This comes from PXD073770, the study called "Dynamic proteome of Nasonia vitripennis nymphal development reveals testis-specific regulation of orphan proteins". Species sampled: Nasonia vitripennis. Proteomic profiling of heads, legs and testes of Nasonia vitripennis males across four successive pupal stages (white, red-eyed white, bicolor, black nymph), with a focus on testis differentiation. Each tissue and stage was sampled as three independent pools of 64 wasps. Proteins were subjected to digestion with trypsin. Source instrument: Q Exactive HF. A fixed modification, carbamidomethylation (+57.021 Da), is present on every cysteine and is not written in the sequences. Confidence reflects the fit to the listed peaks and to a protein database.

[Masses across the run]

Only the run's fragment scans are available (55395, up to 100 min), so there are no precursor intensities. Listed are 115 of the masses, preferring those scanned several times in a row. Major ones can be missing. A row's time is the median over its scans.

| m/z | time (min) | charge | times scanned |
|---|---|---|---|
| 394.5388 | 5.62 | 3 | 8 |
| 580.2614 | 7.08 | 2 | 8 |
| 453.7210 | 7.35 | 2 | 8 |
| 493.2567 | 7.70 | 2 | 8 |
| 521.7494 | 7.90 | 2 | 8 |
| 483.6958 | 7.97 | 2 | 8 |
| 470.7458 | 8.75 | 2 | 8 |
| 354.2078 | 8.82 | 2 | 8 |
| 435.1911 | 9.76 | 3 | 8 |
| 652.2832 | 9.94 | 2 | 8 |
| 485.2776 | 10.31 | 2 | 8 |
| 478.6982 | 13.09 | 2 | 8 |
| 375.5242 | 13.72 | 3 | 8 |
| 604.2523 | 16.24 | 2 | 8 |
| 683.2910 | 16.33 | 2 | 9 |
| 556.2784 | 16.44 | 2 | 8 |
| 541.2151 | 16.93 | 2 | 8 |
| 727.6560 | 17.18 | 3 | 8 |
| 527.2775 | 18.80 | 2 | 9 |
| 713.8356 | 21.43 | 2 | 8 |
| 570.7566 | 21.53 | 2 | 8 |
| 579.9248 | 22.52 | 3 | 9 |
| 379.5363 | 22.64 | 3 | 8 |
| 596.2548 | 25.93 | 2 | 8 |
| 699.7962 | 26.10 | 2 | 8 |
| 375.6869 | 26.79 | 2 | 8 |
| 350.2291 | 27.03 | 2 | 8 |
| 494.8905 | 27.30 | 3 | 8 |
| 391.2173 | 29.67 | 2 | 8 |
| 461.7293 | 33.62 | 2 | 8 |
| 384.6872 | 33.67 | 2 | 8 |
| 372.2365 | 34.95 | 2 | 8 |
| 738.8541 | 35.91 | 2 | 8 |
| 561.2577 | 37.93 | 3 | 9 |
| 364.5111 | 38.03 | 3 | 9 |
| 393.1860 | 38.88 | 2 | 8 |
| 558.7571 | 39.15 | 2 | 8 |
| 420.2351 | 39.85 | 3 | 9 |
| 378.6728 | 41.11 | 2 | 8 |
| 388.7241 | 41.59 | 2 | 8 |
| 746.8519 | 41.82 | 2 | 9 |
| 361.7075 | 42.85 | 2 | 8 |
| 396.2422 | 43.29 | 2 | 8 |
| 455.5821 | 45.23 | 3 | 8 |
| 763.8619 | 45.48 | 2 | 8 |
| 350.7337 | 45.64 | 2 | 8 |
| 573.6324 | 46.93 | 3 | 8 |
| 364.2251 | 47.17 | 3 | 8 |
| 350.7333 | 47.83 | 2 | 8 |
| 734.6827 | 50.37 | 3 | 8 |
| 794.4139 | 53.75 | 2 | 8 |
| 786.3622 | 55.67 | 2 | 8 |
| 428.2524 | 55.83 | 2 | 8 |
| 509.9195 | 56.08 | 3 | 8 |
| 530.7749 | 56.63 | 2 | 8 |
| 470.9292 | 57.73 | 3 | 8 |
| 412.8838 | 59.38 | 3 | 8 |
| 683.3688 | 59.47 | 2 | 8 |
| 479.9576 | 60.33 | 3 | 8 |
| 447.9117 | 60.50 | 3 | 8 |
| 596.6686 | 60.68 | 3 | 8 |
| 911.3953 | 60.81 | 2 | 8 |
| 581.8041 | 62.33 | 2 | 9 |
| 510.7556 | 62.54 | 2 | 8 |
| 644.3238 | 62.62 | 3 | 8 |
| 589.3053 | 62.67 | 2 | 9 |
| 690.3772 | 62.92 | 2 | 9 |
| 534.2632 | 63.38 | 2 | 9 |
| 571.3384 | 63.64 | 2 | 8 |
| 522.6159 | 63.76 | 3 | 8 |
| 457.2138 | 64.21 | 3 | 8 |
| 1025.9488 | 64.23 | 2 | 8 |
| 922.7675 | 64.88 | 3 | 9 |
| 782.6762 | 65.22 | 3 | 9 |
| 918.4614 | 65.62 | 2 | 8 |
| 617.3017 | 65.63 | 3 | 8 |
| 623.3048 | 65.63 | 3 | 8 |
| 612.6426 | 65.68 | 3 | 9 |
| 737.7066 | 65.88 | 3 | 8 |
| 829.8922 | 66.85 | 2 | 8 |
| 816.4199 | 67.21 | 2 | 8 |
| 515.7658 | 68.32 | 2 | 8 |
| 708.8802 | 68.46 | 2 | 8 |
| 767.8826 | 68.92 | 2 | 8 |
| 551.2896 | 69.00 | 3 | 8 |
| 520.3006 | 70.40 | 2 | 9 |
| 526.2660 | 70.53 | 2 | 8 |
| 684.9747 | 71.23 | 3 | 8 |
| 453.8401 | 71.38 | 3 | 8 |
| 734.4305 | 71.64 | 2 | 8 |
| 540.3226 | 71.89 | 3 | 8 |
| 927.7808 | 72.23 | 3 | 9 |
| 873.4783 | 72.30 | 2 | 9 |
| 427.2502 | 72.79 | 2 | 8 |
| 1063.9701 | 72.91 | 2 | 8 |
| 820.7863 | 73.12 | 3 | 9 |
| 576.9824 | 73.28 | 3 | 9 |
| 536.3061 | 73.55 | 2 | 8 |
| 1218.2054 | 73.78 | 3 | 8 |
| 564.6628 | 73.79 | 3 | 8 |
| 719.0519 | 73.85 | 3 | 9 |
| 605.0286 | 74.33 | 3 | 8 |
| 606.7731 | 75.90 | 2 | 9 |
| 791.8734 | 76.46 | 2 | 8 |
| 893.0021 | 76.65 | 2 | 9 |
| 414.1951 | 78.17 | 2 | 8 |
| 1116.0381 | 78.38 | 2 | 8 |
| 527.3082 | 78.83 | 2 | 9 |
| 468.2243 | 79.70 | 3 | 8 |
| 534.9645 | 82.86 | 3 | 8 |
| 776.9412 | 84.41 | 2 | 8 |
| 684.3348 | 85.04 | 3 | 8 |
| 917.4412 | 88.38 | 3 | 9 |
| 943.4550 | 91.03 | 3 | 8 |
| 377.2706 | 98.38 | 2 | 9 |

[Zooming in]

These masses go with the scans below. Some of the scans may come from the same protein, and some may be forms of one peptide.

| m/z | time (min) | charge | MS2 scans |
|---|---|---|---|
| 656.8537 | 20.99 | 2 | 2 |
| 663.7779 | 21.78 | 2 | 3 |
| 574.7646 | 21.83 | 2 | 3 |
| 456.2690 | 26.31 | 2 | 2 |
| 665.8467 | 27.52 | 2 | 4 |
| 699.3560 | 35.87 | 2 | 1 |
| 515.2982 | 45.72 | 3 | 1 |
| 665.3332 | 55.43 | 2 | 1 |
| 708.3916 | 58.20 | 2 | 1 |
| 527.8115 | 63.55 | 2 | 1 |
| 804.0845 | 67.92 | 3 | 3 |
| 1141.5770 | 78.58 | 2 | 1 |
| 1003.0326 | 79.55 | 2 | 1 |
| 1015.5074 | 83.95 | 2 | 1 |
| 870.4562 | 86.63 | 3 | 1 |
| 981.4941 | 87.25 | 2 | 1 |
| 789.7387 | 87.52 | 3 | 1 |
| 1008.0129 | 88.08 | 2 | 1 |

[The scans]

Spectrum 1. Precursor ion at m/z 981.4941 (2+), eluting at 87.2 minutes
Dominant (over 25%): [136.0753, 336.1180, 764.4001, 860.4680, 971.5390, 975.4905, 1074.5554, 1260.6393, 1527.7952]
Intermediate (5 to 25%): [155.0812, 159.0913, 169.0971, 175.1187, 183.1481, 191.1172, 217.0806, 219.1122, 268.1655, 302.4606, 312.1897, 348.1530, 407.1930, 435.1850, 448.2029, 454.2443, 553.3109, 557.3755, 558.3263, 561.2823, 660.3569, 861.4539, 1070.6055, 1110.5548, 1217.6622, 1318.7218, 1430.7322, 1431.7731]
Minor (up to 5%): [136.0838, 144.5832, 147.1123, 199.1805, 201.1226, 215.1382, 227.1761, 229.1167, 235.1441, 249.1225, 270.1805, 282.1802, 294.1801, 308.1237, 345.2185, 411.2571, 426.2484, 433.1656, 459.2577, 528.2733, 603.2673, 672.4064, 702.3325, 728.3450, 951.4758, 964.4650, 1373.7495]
Marked peaks:
y1 +R: 175.12
y3 +AV: 345.22
y5 +VL: 557.38
y6 +D: 672.41
y8 +GM: 860.47
y9 +D: 975.49
y10 +V: 1074.56
y11 +W: 1260.64
y13 +GI: 1430.73
y14 +P: 1527.80
y14²⁺: 764.40
b3 +GDY: 336.12
b4 +V: 435.19
b7 +PGI: 702.33
a3: 308.12
a4: 407.19
int. PG: 155.08
int. PGI: 268.17
int. PGIW: 454.24
int. PGIWV: 553.31
immonium Y: 136.08
immonium W: 159.09
Likeliest peptide: GDYVPGIWVDGMDVLAVR (prob. 0.99)

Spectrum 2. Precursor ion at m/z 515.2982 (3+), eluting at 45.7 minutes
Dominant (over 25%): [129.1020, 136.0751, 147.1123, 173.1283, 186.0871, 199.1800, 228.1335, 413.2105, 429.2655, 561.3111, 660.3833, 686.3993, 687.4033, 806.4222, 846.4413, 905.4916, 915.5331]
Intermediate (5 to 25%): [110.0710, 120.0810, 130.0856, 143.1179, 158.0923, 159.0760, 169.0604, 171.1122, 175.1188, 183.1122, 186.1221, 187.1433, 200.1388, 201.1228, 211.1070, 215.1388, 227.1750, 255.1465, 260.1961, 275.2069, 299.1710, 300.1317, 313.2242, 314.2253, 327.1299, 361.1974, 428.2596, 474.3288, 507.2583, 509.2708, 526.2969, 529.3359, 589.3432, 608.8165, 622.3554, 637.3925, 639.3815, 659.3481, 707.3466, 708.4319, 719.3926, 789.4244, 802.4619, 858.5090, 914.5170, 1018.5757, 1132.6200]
Marked peaks:
y1 +K: 147.11
y2 +K: 275.21
y6: 719.39
y7 +S: 806.42
y8 +V: 905.49
y9 +L: 1018.58
y10 +N: 1132.62
y12²⁺ +NA: 659.35
b2 +IL: 227.18
b5 +NAN: 526.30
b6 +L: 639.38
y1-H2O: 129.10
y1-NH3: 130.09
b5-NH3: 509.27
b6-NH3: 622.36
a2: 199.18
a3: 313.22
int. LNA: 299.17
int. NAN: 300.13
int. LNAN: 413.21
Likeliest peptide: ILNANLVSSDELKK (prob. 0.90)

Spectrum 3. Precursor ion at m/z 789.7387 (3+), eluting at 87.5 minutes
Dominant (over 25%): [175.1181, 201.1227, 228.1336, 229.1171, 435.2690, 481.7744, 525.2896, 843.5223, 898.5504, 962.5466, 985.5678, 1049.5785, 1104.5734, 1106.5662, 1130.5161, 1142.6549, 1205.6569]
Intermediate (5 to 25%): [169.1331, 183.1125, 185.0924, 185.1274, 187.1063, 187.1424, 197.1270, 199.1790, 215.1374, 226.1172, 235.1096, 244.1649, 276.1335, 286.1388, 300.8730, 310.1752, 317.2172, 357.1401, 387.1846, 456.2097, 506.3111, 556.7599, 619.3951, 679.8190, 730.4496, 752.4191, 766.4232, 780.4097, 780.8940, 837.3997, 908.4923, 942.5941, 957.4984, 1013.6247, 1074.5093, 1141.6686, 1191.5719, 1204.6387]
Marked peaks:
y1 +R: 175.12
y3 +FI: 435.27
y4 +A: 506.31
y5 +L: 619.40
y6 +M[Oxidation]: 766.42
y8 +PV: 962.55
y8²⁺: 481.77
y9 +S: 1049.58
y9²⁺: 525.29
y11 +GV: 1205.66
b3 +GDL: 286.14
b4 +T: 387.18
y8-CH4SO: 898.55
y11-CH4SO: 1141.67
b5-H2O: 456.21
Likeliest peptide: GDLTSAINDFQGVSPVM[Oxidation]LAFIR (prob. 0.90)

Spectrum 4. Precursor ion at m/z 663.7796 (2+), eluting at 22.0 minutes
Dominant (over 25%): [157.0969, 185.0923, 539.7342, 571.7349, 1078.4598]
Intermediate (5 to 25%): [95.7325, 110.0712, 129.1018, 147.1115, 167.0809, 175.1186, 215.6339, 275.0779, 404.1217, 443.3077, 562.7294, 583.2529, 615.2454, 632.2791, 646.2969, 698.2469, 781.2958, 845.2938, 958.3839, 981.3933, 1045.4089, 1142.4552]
Marked peaks:
y1 +R: 175.12
y5: 698.25
y6 +M[Oxidation]: 845.29
y7 +L: 958.38
y8 +S: 1045.41
y9 +P: 1142.46
y9²⁺: 571.73
y10²⁺ +S: 615.25
b2 +PS: 185.09
y6-CH4SO: 781.30
y9-CH4SO: 1078.46
y9-CH4SO²⁺: 539.73
y9-H2O²⁺: 562.73
y10-CH4SO²⁺: 583.25
b2-H2O: 167.08
a2: 157.10
Likeliest peptide: PSPSLM[Oxidation]EM[Oxidation]CSR (prob. 0.99)

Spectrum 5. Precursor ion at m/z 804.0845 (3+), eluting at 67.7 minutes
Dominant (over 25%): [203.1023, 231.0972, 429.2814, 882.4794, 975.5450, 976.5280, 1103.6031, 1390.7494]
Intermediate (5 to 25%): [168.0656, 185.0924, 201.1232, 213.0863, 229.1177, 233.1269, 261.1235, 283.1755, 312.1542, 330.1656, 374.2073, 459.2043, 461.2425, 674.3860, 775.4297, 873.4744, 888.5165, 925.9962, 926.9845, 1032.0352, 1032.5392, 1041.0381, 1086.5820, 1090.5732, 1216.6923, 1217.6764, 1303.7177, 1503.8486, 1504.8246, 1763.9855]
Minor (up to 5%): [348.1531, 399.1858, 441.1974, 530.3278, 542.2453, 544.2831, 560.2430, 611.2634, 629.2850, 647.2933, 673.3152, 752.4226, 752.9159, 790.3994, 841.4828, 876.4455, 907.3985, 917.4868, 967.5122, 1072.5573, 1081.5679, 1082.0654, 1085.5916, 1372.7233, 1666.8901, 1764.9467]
Marked peaks:
y4: 429.28
y5 +T: 530.33
y7 +GS: 674.39
y8 +T: 775.43
y9 +L: 888.52
y10 +S: 975.55
y11 +Q: 1103.60
y12 +I: 1216.69
y13 +S: 1303.72
y14 +S: 1390.75
y15 +L: 1503.85
y15²⁺: 752.42
y16 +Y: 1666.89
y17²⁺ +P: 882.48
y18²⁺ +S: 926.00
y19²⁺ +T: 976.53
y20²⁺ +E: 1041.04
y21²⁺ +V: 1090.57
b2 +TE: 231.10
b3 +V: 330.17
b4 +E: 459.20
b6 +TS: 647.29
b8 +PY: 907.40
y11-H2O: 1085.59
y11-NH3: 1086.58
y17-H2O²⁺: 873.47
y18-NH3²⁺: 917.49
y19-H2O²⁺: 967.51
y20-H2O²⁺: 1032.04
y20-NH3²⁺: 1032.54
y21-H2O²⁺: 1081.57
y21-NH3²⁺: 1082.07
b2-H2O: 213.09
b3-H2O: 312.15
b4-H2O: 441.20
b5-H2O: 542.25
b6-H2O: 629.29
a2: 203.10
int. SP: 185.09
int. LS: 201.12
int. EV: 229.12
int. PY-CO: 233.13
int. PY: 261.12
int. PGK: 283.18
int. SPY: 348.15
int. PYL: 374.21
int. SPYL: 461.24
Likeliest peptide: TEVETSPYLSSIQSLTGSTPGKK (prob. 0.99)

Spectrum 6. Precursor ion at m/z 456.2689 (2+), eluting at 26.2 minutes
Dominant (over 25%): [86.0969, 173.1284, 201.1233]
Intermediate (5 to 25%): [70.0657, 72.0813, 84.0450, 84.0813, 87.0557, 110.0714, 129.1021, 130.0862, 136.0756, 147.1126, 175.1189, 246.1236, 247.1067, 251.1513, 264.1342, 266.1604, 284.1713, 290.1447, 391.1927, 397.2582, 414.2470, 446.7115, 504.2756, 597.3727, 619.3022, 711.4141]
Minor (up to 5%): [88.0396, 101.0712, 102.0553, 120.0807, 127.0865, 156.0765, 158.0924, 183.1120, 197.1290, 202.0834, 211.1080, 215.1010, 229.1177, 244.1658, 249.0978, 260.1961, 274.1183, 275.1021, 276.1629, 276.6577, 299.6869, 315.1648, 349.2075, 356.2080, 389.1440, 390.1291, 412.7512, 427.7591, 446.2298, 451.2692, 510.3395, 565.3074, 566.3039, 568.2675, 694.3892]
Marked peaks:
y1 +K: 147.11
y2 +H: 284.17
y3 +I: 397.26
y4 +I: 510.34
y5 +S: 597.37
y6 +N: 711.41
y6²⁺: 356.21
y7²⁺ +L: 412.75
b2 +SL: 201.12
b3 +N: 315.16
y1-H2O: 129.10
y1-NH3: 130.09
y2-H2O: 266.16
y6-NH3: 694.39
b2-H2O: 183.11
a2: 173.13
int. NS: 202.08
int. IH: 251.15
int. SIIH: 451.27
immonium K-NH3: 84.08
immonium L/I: 86.10
immonium N: 87.06
immonium H: 110.07
Likeliest peptide: SLNSIIHK (prob. 0.99)

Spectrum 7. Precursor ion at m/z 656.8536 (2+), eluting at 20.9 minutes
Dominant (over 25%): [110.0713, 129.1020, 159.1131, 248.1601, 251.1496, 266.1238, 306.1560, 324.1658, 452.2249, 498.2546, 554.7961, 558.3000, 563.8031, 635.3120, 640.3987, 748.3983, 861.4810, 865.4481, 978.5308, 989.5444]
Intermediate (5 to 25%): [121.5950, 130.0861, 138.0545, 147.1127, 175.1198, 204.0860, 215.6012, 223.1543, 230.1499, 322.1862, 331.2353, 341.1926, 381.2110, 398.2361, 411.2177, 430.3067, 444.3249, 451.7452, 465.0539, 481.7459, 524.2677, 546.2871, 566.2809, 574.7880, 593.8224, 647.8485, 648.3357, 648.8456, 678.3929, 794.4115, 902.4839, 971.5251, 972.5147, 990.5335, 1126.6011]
Marked peaks:
y1 +K: 147.11
y2 +T: 248.16
y4 +SY: 498.25
y5 +H: 635.31
y6 +I: 748.40
y7 +I: 861.48
y8 +Q: 989.54
y9 +H: 1126.60
y9²⁺: 563.80
b3 +SVH: 324.17
b4 +Q: 452.22
b6 +II: 678.39
b8 +HS: 902.48
b8²⁺: 451.75
y1-H2O: 129.10
y1-NH3: 130.09
y2-H2O: 230.15
y8-H2O: 971.53
y8-NH3: 972.51
y9-H2O²⁺: 554.80
b3-H2O: 306.16
b9-H2O²⁺: 524.27
a2: 159.11
parent-H2O²⁺: 647.85
parent-NH3²⁺: 648.34
int. IH-CO: 223.15
int. IH: 251.15
int. HQ: 266.12
immonium H: 110.07
Likeliest peptide: SVHQIIHSYTK (prob. 0.99)

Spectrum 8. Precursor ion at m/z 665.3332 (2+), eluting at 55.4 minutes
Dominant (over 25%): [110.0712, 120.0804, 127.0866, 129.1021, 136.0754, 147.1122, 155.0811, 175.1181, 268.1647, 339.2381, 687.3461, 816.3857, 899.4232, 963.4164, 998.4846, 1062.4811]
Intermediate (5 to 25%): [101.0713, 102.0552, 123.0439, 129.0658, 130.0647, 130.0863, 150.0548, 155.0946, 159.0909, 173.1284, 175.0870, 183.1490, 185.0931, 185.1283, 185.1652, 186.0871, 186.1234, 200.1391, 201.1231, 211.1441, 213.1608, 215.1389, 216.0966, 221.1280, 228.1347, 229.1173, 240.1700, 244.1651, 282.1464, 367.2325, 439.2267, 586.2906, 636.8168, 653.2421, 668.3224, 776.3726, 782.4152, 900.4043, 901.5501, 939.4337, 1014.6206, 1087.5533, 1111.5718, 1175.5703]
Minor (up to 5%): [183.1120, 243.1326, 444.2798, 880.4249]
Marked peaks:
y1 +R: 175.12
y3 +TY: 439.23
y4 +F: 586.29
y5 +T: 687.35
y6 +E: 816.39
y7 +M[Oxidation]: 963.42
y8 +V: 1062.48
y9 +L: 1175.57
y10²⁺ +P: 636.82
b2 +GP: 155.08
b3 +L: 268.16
b4 +V: 367.23
y7-CH4SO: 899.42
y8-CH4SO: 998.48
y9-CH4SO: 1111.57
a2: 127.09
a3: 240.17
a4: 339.24
int. PL-CO: 183.15
int. LV-CO: 185.17
int. PL: 211.14
int. LV: 213.16
immonium E: 102.06
immonium F: 120.08
immonium Y: 136.08
Likeliest peptide: GPLVM[Oxidation]ETFTYR (prob. 0.90)

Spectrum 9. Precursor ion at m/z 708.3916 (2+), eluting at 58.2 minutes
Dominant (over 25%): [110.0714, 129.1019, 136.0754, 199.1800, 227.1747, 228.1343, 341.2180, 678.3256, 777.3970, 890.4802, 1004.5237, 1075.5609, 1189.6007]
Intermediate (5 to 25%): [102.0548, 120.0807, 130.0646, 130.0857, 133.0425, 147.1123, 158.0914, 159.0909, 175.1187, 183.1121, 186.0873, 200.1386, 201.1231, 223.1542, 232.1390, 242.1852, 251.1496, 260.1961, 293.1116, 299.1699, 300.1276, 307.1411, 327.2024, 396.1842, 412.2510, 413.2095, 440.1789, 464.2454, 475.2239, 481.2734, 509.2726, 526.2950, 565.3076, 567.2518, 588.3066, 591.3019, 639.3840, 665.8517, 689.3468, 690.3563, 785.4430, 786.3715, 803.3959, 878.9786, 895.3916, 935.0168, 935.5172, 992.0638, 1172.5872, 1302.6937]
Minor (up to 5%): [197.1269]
Relative to scan 2, the neutral mass is about 128.10 Da lighter. Recurring here: scan 2's b2, b5, b6 and y1. Shifted by that mass: scan 2's y6 to 591.30 (y5 here), y7 to 678.33 (y6 here), y8 to 777.40 (y7 here), y9 to 890.48 (y8 here), y10 to 1004.52 (y9 here).
Marked peaks:
y1 +K: 147.11
y2 +L: 260.20
y5 +SDE: 591.30
y6 +S: 678.33
y7 +V: 777.40
y8 +L: 890.48
y9 +N: 1004.52
y10 +A: 1075.56
y11 +N: 1189.60
y12 +L: 1302.69
b2 +IL: 227.17
b3 +N: 341.22
b4 +A: 412.25
b5 +N: 526.30
b6 +L: 639.38
y1-H2O: 129.10
y1-NH3: 130.09
y2-H2O: 242.19
y11-NH3: 1172.59
b5-NH3: 509.27
a2: 199.18
int. NA-CO: 158.09
int. NA: 186.09
int. LN-CO: 200.14
int. LN: 228.13
int. LNA: 299.17
int. NAN: 300.13
int. NLV: 327.20
immonium E: 102.05
Likeliest peptide: ILNANLVSSDELK (prob. 0.99)

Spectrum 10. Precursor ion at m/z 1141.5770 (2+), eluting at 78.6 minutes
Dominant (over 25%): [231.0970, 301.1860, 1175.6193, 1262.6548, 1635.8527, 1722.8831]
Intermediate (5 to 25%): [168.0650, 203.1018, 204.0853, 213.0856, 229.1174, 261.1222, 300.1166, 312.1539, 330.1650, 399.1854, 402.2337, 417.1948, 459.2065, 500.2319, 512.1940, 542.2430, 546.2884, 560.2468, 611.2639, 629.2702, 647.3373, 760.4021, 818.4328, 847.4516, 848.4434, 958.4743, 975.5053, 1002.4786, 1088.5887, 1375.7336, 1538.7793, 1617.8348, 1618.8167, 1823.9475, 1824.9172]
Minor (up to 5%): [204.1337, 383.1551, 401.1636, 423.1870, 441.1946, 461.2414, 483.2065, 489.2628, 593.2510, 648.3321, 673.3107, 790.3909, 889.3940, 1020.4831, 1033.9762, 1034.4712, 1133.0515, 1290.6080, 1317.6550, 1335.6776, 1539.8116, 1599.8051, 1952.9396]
Relative to scan 5, this peptide measures about 128.09 Da lighter. Recurring here: scan 5's b2, b3 and b4. Moved by the same mass: that scan's y4 to 301.19 (y3 here), y5 to 402.23 (y4 here), y7 to 546.29 (y6 here), y8 to 647.34 (y7 here), y10 to 847.45 (y9 here).
Marked peaks:
y2 +GK: 204.13
y3 +P: 301.19
y4 +T: 402.23
y5 +S: 489.26
y6 +G: 546.29
y7 +T: 647.34
y9 +SL: 847.45
y10 +Q: 975.51
y11 +I: 1088.59
y12 +S: 1175.62
y13 +S: 1262.65
y14 +L: 1375.73
y16 +PY: 1635.85
y16²⁺: 818.43
y17 +S: 1722.88
y18 +T: 1823.95
b2 +TE: 231.10
b3 +V: 330.17
b4 +E: 459.21
b9: 1020.48
y10-NH3: 958.47
y16-H2O: 1617.83
b2-H2O: 213.09
b3-H2O: 312.15
b4-H2O: 441.19
b5-H2O: 542.24
b6-H2O: 629.27
b8-H2O: 889.39
b9-H2O: 1002.48
a2: 203.10
parent-NH3²⁺: 1133.05
int. EV: 229.12
int. PY: 261.12
int. VETS: 417.19
int. SPYL: 461.24
Likeliest peptide: TEVETSPYLSSIQSLTGSTPGK (prob. 0.99)

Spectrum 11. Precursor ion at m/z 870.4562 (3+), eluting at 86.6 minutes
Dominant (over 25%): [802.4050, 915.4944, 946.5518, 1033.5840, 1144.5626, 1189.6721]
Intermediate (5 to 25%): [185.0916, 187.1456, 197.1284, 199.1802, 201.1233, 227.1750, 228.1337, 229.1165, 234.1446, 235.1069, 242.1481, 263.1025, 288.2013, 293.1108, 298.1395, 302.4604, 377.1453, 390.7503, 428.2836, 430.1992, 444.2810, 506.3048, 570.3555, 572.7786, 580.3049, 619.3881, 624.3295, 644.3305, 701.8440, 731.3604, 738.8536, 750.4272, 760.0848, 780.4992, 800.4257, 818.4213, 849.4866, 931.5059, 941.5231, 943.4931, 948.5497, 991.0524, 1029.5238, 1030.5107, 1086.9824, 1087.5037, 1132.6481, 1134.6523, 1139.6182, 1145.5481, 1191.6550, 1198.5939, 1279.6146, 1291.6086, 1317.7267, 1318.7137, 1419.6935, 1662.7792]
Marked peaks:
y2 +IR: 288.20
y4 +AF: 506.30
y5 +L: 619.39
y6 +M: 750.43
y7 +V: 849.49
y8 +P: 946.55
y9 +S: 1033.58
y10 +V: 1132.65
y11 +G: 1189.67
y12 +Q: 1317.73
b4: 430.20
b6 +LT: 644.33
b7 +S: 731.36
b8 +A: 802.41
b9 +I: 915.49
b10 +N: 1029.52
b11 +D: 1144.56
b11²⁺: 572.78
b12 +F: 1291.61
b13 +Q: 1419.69
b14²⁺ +G: 738.85
b16 +VS: 1662.78
b13-NH3²⁺: 701.84
int. SP: 185.09
int. PV: 197.13
int. DL-CO: 201.12
int. IN: 228.13
int. DL: 229.12
int. DF-CO: 235.11
int. DF: 263.10
int. NDF: 377.15
Likeliest peptide: TRGDLTSAINDFQGVSPVMLAFIR picked at isotope +1 (prob. 0.99)

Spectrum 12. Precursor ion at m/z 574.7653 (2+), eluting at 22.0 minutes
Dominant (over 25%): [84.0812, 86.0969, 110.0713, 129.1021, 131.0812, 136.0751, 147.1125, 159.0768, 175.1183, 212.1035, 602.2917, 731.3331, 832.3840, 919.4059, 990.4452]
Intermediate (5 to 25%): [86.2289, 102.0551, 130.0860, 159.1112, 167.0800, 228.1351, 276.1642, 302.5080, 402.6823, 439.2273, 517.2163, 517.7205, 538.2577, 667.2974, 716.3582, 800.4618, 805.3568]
Marked peaks:
y1 +R: 175.12
y2 +T: 276.16
y3 +Y: 439.23
y4 +Y: 602.29
y5 +E: 731.33
y6 +T: 832.38
y7 +S: 919.41
y8 +A: 990.45
b2 +AS: 159.08
b3-H2O: 212.10
a2: 131.08
immonium E: 102.06
immonium Y: 136.08
Likeliest peptide: ASASTEYYTR (prob. 0.99)

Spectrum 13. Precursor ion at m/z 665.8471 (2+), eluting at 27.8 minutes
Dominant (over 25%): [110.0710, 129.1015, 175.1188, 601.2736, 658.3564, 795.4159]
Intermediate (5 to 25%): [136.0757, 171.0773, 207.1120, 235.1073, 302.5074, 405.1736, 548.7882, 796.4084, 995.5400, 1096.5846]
Marked peaks:
y1 +R: 175.12
y5: 658.36
y6 +H: 795.42
y8 +SI: 995.54
y9 +T: 1096.58
y9²⁺: 548.79
b2 +SF: 235.11
b4-H2O: 405.17
a2: 207.11
immonium H: 110.07
Likeliest peptide: SFTSIHNQIQR (prob. 0.99)

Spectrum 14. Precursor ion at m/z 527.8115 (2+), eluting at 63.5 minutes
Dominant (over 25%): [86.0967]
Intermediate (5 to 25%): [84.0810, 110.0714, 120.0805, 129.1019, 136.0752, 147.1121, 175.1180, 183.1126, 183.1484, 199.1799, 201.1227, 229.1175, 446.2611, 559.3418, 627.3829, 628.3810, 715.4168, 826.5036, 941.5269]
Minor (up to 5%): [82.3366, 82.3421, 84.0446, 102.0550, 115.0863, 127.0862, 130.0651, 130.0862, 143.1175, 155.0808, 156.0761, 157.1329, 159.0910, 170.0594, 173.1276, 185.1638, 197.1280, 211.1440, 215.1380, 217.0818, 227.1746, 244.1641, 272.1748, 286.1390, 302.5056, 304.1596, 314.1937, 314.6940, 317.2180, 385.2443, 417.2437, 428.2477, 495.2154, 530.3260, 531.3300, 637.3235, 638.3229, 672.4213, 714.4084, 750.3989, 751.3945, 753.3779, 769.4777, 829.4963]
Marked peaks:
y1 +K: 147.11
y3 +GL: 317.22
y4 +E: 446.26
y5 +L: 559.34
y6 +I: 672.42
y7 +P: 769.48
y7²⁺: 385.24
y8 +G: 826.50
y9 +D: 941.53
b2 +LD: 229.12
b3 +G: 286.14
y1-H2O: 129.10
y1-NH3: 130.09
y4-H2O: 428.25
a2: 201.12
int. GP-CO: 127.09
int. GP: 155.08
int. PI-CO: 183.15
int. IL-CO: 199.18
int. PI: 211.14
int. IL: 227.17
immonium E-H2O: 84.04
immonium K-NH3: 84.08
immonium L/I: 86.10
immonium E: 102.06
Likeliest peptide: LDGPILEGLK (prob. 0.99)

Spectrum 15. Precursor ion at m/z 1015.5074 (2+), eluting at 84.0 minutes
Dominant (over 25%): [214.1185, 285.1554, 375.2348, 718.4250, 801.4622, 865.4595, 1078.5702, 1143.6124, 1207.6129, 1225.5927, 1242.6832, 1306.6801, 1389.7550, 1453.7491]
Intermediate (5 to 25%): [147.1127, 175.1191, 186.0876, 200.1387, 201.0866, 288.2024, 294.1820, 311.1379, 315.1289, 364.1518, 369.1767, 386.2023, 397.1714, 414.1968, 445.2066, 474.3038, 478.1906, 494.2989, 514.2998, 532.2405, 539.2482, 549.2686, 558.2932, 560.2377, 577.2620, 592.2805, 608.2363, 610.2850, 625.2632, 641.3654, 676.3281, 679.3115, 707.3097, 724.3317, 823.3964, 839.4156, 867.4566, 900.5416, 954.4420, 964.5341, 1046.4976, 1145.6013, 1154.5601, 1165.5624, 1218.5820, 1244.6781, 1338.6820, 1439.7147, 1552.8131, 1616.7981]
Marked peaks:
y1 +R: 175.12
y2 +L: 288.20
y3 +S: 375.23
y4 +V: 474.30
y6 +PF: 718.43
y7 +M[Oxidation]: 865.46
y8 +V: 964.53
y9 +N: 1078.57
y10 +E: 1207.61
y11 +V: 1306.68
y12 +F: 1453.75
b2 +VN: 214.12
b3 +A: 285.16
b4 +E: 414.20
b5 +Y: 577.26
b6 +F: 724.33
b7 +V: 823.40
b10 +ENV: 1165.56
y7-CH4SO: 801.46
y10-CH4SO: 1143.61
y11-CH4SO: 1242.68
y12-CH4SO: 1389.76
y13-CH4SO: 1552.81
b4-NH3: 397.17
b5-NH3: 560.24
b6-NH3: 707.31
a4: 386.20
a5: 549.27
int. NA: 186.09
int. AE: 201.09
int. YF: 311.14
int. NAE: 315.13
int. AEY: 364.15
int. NAEY: 478.19
int. EYFV: 539.25
Likeliest peptide: VNAEYFVENVM[Oxidation]PFVSLR (prob. 0.99)

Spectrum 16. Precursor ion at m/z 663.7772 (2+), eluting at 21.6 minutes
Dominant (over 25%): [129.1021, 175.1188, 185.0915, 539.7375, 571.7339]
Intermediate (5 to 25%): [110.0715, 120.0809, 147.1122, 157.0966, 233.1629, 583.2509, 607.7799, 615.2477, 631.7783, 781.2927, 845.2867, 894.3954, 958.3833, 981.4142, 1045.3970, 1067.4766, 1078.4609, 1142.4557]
Same precursor as scan 4 and at about the same time. Recurring here: scan 4's b2, y1, y6, y7, y8, y9, y9²⁺ and y10²⁺.
Marked peaks:
y1 +R: 175.12
y6: 845.29
y7 +L: 958.38
y8 +S: 1045.40
y9 +P: 1142.46
y9²⁺: 571.73
y10²⁺ +S: 615.25
b2 +PS: 185.09
y6-CH4SO: 781.29
y8-CH4SO: 981.41
y9-CH4SO: 1078.46
y9-CH4SO²⁺: 539.74
y10-CH4SO²⁺: 583.25
a2: 157.10
parent-CH4SO²⁺: 631.78
Likeliest peptide: PSPSLM[Oxidation]EM[Oxidation]CSR (prob. 0.99)

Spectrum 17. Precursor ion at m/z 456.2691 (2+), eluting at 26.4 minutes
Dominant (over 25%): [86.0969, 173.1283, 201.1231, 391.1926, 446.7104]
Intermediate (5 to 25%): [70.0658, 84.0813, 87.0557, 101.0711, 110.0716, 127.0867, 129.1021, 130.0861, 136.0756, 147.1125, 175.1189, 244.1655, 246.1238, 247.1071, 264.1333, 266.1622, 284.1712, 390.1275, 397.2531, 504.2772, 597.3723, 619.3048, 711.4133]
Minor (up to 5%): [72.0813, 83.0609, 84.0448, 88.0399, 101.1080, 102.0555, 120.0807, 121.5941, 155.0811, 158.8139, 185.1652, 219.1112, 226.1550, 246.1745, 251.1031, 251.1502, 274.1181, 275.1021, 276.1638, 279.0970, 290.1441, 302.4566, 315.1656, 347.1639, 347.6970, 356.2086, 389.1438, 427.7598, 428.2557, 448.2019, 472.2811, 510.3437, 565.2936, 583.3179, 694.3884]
The same precursor as scan 6 and at about the same time. Shared peaks include scan 6's b3, y1, y2, y3, y4, y5, y6 and y6²⁺.
Marked peaks:
y1 +K: 147.11
y2 +H: 284.17
y3 +I: 397.25
y4 +I: 510.34
y5 +S: 597.37
y6 +N: 711.41
y6²⁺: 356.21
b2 +SL: 201.12
b3 +N: 315.17
y1-H2O: 129.10
y1-NH3: 130.09
y2-H2O: 266.16
y6-NH3: 694.39
y6-NH3²⁺: 347.70
a2: 173.13
int. IH: 251.15
immonium K-NH3: 84.08
immonium L/I: 86.10
immonium N: 87.06
immonium K: 101.11
immonium H: 110.07
Likeliest peptide: SLNSIIHK (prob. 0.99)

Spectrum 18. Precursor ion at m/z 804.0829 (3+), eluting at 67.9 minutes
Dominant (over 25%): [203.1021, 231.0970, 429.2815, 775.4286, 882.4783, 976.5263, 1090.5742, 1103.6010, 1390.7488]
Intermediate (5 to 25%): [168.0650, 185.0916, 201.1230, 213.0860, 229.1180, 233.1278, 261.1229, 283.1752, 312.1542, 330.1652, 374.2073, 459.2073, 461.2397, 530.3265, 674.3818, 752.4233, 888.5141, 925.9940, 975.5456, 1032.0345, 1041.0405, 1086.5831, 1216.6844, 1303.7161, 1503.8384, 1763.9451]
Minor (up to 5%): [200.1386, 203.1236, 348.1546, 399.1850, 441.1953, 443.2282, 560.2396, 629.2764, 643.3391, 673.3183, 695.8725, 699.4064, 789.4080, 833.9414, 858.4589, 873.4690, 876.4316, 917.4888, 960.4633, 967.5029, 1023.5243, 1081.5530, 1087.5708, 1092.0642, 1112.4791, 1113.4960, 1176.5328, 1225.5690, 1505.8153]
Same precursor as scan 5 and at about the same time. Shared peaks include that scan's y14, y15, y15²⁺, y17²⁺, y18²⁺, y19²⁺, y20²⁺ and y21²⁺.
Marked peaks:
y4: 429.28
y5 +T: 530.33
y7 +GS: 674.38
y8 +T: 775.43
y9 +L: 888.51
y10 +S: 975.55
y11 +Q: 1103.60
y12 +I: 1216.68
y13 +S: 1303.72
y14 +S: 1390.75
y14²⁺: 695.87
y15 +L: 1503.84
y15²⁺: 752.42
y17 +PY: 1763.95
y17²⁺: 882.48
y18²⁺ +S: 925.99
y19²⁺ +T: 976.53
y20²⁺ +E: 1041.04
y21²⁺ +V: 1090.57
b2 +TE: 231.10
b3 +V: 330.17
b4 +E: 459.21
y11-NH3: 1086.58
y17-H2O²⁺: 873.47
y18-NH3²⁺: 917.49
y19-H2O²⁺: 967.50
y20-H2O²⁺: 1032.03
b2-H2O: 213.09
b3-H2O: 312.15
b4-H2O: 441.20
b6-H2O: 629.28
b11-H2O: 1176.53
a2: 203.10
int. SP: 185.09
int. LS: 201.12
int. EV: 229.12
int. PY-CO: 233.13
int. PY: 261.12
int. PGK: 283.18
int. SPY: 348.15
int. PYL: 374.21
int. SPYL: 461.24
Likeliest peptide: TEVETSPYLSSIQSLTGSTPGKK (prob. 0.99)

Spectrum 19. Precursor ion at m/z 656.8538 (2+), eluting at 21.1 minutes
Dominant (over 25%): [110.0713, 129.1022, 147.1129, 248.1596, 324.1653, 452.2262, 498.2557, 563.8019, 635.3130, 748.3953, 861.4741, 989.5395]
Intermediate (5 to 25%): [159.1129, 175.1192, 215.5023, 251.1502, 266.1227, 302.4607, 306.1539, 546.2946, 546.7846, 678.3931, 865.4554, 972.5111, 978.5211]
Same precursor as scan 7 and at about the same time. Recurring here: that scan's y1, y2, y4, y5, y6, y7, y8 and y9²⁺.
Marked peaks:
y1 +K: 147.11
y2 +T: 248.16
y4 +SY: 498.26
y5 +H: 635.31
y6 +I: 748.40
y7 +I: 861.47
y8 +Q: 989.54
y9²⁺ +H: 563.80
b3 +SVH: 324.17
b4 +Q: 452.23
b6 +II: 678.39
y1-H2O: 129.10
y8-NH3: 972.51
b3-H2O: 306.15
a2: 159.11
int. IH: 251.15
int. HQ: 266.12
immonium H: 110.07
Likeliest peptide: SVHQIIHSYTK (prob. 0.99)

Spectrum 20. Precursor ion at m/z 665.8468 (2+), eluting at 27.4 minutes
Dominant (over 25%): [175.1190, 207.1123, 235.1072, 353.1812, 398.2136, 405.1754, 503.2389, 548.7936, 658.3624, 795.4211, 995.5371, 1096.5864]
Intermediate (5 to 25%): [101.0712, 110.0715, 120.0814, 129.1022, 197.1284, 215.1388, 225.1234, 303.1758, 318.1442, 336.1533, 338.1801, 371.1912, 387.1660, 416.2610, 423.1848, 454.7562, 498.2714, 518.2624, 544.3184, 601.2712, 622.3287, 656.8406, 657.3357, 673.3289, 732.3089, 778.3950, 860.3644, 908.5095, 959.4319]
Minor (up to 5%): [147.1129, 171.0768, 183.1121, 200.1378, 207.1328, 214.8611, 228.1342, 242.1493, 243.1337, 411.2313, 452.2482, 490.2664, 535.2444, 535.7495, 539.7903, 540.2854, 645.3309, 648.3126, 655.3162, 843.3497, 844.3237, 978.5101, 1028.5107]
The same precursor as scan 13 and at about the same time. Recurring here: scan 13's b2, y1, y5, y6, y8, y9 and y9²⁺.
Marked peaks:
y1 +R: 175.12
y2 +Q: 303.18
y3 +I: 416.26
y4 +Q: 544.32
y5 +N: 658.36
y6 +H: 795.42
y6²⁺: 398.21
y7 +I: 908.51
y7²⁺: 454.76
y8 +S: 995.54
y8²⁺: 498.27
y9 +T: 1096.59
y9²⁺: 548.79
y10²⁺ +F: 622.33
b2 +SF: 235.11
b3 +T: 336.15
b4 +S: 423.18
b6 +IH: 673.33
b9 +NQI: 1028.51
y6-NH3: 778.40
y8-NH3: 978.51
y9-H2O²⁺: 539.79
y9-NH3²⁺: 540.29
b3-H2O: 318.14
b4-H2O: 405.18
b5-H2O: 518.26
b6-H2O: 655.32
a2: 207.11
a6: 645.33
parent-H2O²⁺: 656.84
parent-NH3²⁺: 657.34
int. QI: 242.15
int. SIH: 338.18
immonium Q: 101.07
immonium H: 110.07
immonium F: 120.08
Likeliest peptide: SFTSIHNQIQR (prob. 0.99)
Likely also present: ELQVQNDPACR/2 at m/z 665.32, with b2 243.13, b3 371.19, y4 503.24, y6 732.31, y7 860.36, y8 959.43

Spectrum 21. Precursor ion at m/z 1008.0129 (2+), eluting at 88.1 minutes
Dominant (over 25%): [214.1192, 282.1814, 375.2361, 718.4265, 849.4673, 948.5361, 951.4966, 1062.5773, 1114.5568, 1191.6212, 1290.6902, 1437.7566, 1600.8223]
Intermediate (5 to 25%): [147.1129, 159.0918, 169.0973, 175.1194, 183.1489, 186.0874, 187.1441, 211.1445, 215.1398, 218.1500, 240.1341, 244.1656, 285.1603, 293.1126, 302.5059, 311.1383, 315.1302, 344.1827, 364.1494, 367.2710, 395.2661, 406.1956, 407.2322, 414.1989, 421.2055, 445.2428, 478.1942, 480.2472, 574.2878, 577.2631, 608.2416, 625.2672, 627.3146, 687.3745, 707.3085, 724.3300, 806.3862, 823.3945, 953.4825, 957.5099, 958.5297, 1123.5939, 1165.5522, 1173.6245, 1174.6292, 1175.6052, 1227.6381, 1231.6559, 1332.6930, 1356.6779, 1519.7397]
Marked peaks:
y1 +R: 175.12
y3 +SL: 375.24
y6 +PFV: 718.43
y7 +M: 849.47
y8 +V: 948.54
y9 +N: 1062.58
y10 +E: 1191.62
y11 +V: 1290.69
y12 +F: 1437.76
y13 +Y: 1600.82
b2 +VN: 214.12
b4 +AE: 414.20
b5 +Y: 577.26
b6 +F: 724.33
b7 +V: 823.39
b10 +ENV: 1165.55
b6-NH3: 707.31
int. NA: 186.09
int. EY: 293.11
int. YF: 311.14
int. NAE: 315.13
int. AEY: 364.15
int. NAEY: 478.19
Likeliest peptide: VNAEYFVENVMPFVSLR picked at isotope +1 (prob. 0.99)

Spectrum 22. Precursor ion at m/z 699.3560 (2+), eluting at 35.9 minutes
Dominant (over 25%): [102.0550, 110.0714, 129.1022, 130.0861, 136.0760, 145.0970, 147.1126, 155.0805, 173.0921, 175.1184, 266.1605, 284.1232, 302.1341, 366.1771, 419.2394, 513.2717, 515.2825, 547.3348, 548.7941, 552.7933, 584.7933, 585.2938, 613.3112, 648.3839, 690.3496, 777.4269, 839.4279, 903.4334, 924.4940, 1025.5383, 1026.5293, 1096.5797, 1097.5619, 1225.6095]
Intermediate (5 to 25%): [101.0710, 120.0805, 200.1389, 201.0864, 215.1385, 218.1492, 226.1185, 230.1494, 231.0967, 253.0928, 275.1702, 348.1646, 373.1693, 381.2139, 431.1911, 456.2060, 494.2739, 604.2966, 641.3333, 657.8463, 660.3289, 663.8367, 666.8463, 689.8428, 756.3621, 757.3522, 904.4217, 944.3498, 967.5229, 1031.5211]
Marked peaks:
y1 +R: 175.12
y3 +PF: 419.24
y4 +K: 547.33
y5 +T: 648.38
y6 +E: 777.43
y7 +F: 924.49
y8 +T: 1025.54
y8²⁺: 513.27
y9 +A: 1096.58
y9²⁺: 548.79
y10 +E: 1225.61
y10²⁺: 613.31
y11²⁺ +T: 663.84
b2 +AT: 173.09
b3 +E: 302.13
b4 +A: 373.17
b2-H2O: 155.08
b3-H2O: 284.12
b5-H2O: 456.21
a2: 145.10
parent-H2O²⁺: 690.35
int. EA: 201.09
int. TK: 230.15
int. TE: 231.10
immonium E: 102.06
immonium F: 120.08
Likeliest peptide: ATEATFETKPFR (prob. 0.99)

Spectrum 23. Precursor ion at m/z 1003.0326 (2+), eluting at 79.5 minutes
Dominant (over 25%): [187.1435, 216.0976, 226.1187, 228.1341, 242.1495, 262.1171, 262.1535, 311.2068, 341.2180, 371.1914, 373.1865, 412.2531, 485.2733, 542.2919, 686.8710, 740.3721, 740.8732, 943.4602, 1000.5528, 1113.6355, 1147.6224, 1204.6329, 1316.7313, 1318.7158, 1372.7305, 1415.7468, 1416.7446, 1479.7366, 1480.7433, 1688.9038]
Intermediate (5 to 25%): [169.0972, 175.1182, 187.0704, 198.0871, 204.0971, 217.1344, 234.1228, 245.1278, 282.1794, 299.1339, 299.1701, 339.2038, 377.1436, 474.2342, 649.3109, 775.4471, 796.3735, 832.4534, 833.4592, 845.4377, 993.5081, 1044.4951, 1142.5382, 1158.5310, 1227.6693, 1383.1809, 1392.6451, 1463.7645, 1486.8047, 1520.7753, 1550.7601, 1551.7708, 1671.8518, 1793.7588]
Marked peaks:
y2 +NA: 204.10
y5 +PAI: 485.27
y6 +G: 542.29
y10: 993.51
y13 +PLL: 1316.73
b2 +NT: 216.10
b13: 1463.76
b14 +G: 1520.78
y2-NH3: 187.07
y3-H2O: 299.17
y4-NH3: 371.19
b2-H2O: 198.09
b3-H2O: 299.13
b16-NH3: 1671.85
int. GPA: 226.12
int. PAI: 282.18
int. QPL: 339.20
int. PFQ: 373.19
int. TPFQ: 474.23
Likeliest peptide: NTTPFQPLLHSNLGPAINA (prob. 0.90)

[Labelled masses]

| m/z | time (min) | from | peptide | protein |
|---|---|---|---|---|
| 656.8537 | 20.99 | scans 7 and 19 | SVHQIIHSYTK | Uncharacterized protein (A0A7M7TCT7) |
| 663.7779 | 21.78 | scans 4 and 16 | PSPSLM[Oxidation]EM[Oxidation]CSR | Uncharacterized protein (A0A7M7TCT7) |
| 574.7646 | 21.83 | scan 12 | ASASTEYYTR | Pyruvate dehydrogenase E1 component subunit alpha (A0A7M7TEJ1) |
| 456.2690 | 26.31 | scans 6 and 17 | SLNSIIHK | Uncharacterized protein (A0A7M7TCT7) |
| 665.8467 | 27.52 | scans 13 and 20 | SFTSIHNQIQR | Uncharacterized protein (A0A7M7TCT7) |
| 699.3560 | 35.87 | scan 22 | ATEATFETKPFR | Pyruvate dehydrogenase E1 component subunit alpha (A0A7M7TEJ1) |
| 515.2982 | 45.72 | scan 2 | ILNANLVSSDELKK | Pyruvate dehydrogenase E1 component subunit alpha (A0A7M7TEJ1) |
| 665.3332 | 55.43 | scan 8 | GPLVM[Oxidation]ETFTYR | Pyruvate dehydrogenase E1 component subunit alpha (A0A7M7TEJ1) |
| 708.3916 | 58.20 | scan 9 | ILNANLVSSDELK | Pyruvate dehydrogenase E1 component subunit alpha (A0A7M7TEJ1) |
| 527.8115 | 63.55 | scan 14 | LDGPILEGLK | Uncharacterized protein (A0A7M7TCT7) |
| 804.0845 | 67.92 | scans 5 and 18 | TEVETSPYLSSIQSLTGSTPGKK | Uncharacterized protein (A0A7M7TCT7) |
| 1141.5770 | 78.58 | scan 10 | TEVETSPYLSSIQSLTGSTPGK | Uncharacterized protein (A0A7M7TCT7) |
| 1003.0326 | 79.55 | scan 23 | NTTPFQPLLHSNLGPAINA | Pyruvate dehydrogenase E1 component subunit alpha (A0A7M7TEJ1) |
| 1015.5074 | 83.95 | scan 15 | VNAEYFVENVM[Oxidation]PFVSLR | Uncharacterized protein (A0A7M7TCT7) |
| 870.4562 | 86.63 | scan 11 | TRGDLTSAINDFQGVSPVMLAFIR picked at isotope +1 | Uncharacterized protein (A0A7M7TCT7) |
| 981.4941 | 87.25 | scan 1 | GDYVPGIWVDGMDVLAVR | Pyruvate dehydrogenase E1 component subunit alpha (A0A7M7TEJ1) |
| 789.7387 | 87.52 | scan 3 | GDLTSAINDFQGVSPVM[Oxidation]LAFIR | Uncharacterized protein (A0A7M7TCT7) |
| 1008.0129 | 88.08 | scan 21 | VNAEYFVENVMPFVSLR picked at isotope +1 | Uncharacterized protein (A0A7M7TCT7) |

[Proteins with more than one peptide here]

- Scans 1, 2, 8, 9, 12, 22 and 23: 7 peptides of Pyruvate dehydrogenase E1 component subunit alpha (A0A7M7TEJ1). These scans cover residues 96-107, 301-328, 343-353, 389-402 and 444-462 of its 462 residues.
- Scans 3, 4, 5, 6, 7, 10, 11, 13, 14, 15, 16, 17, 18, 19, 20 and 21: 10 peptides of Uncharacterized protein (A0A7M7TCT7). These scans cover residues 2-57, 60-67, 74-97, 108-117 and 141-157 of its 1246 residues.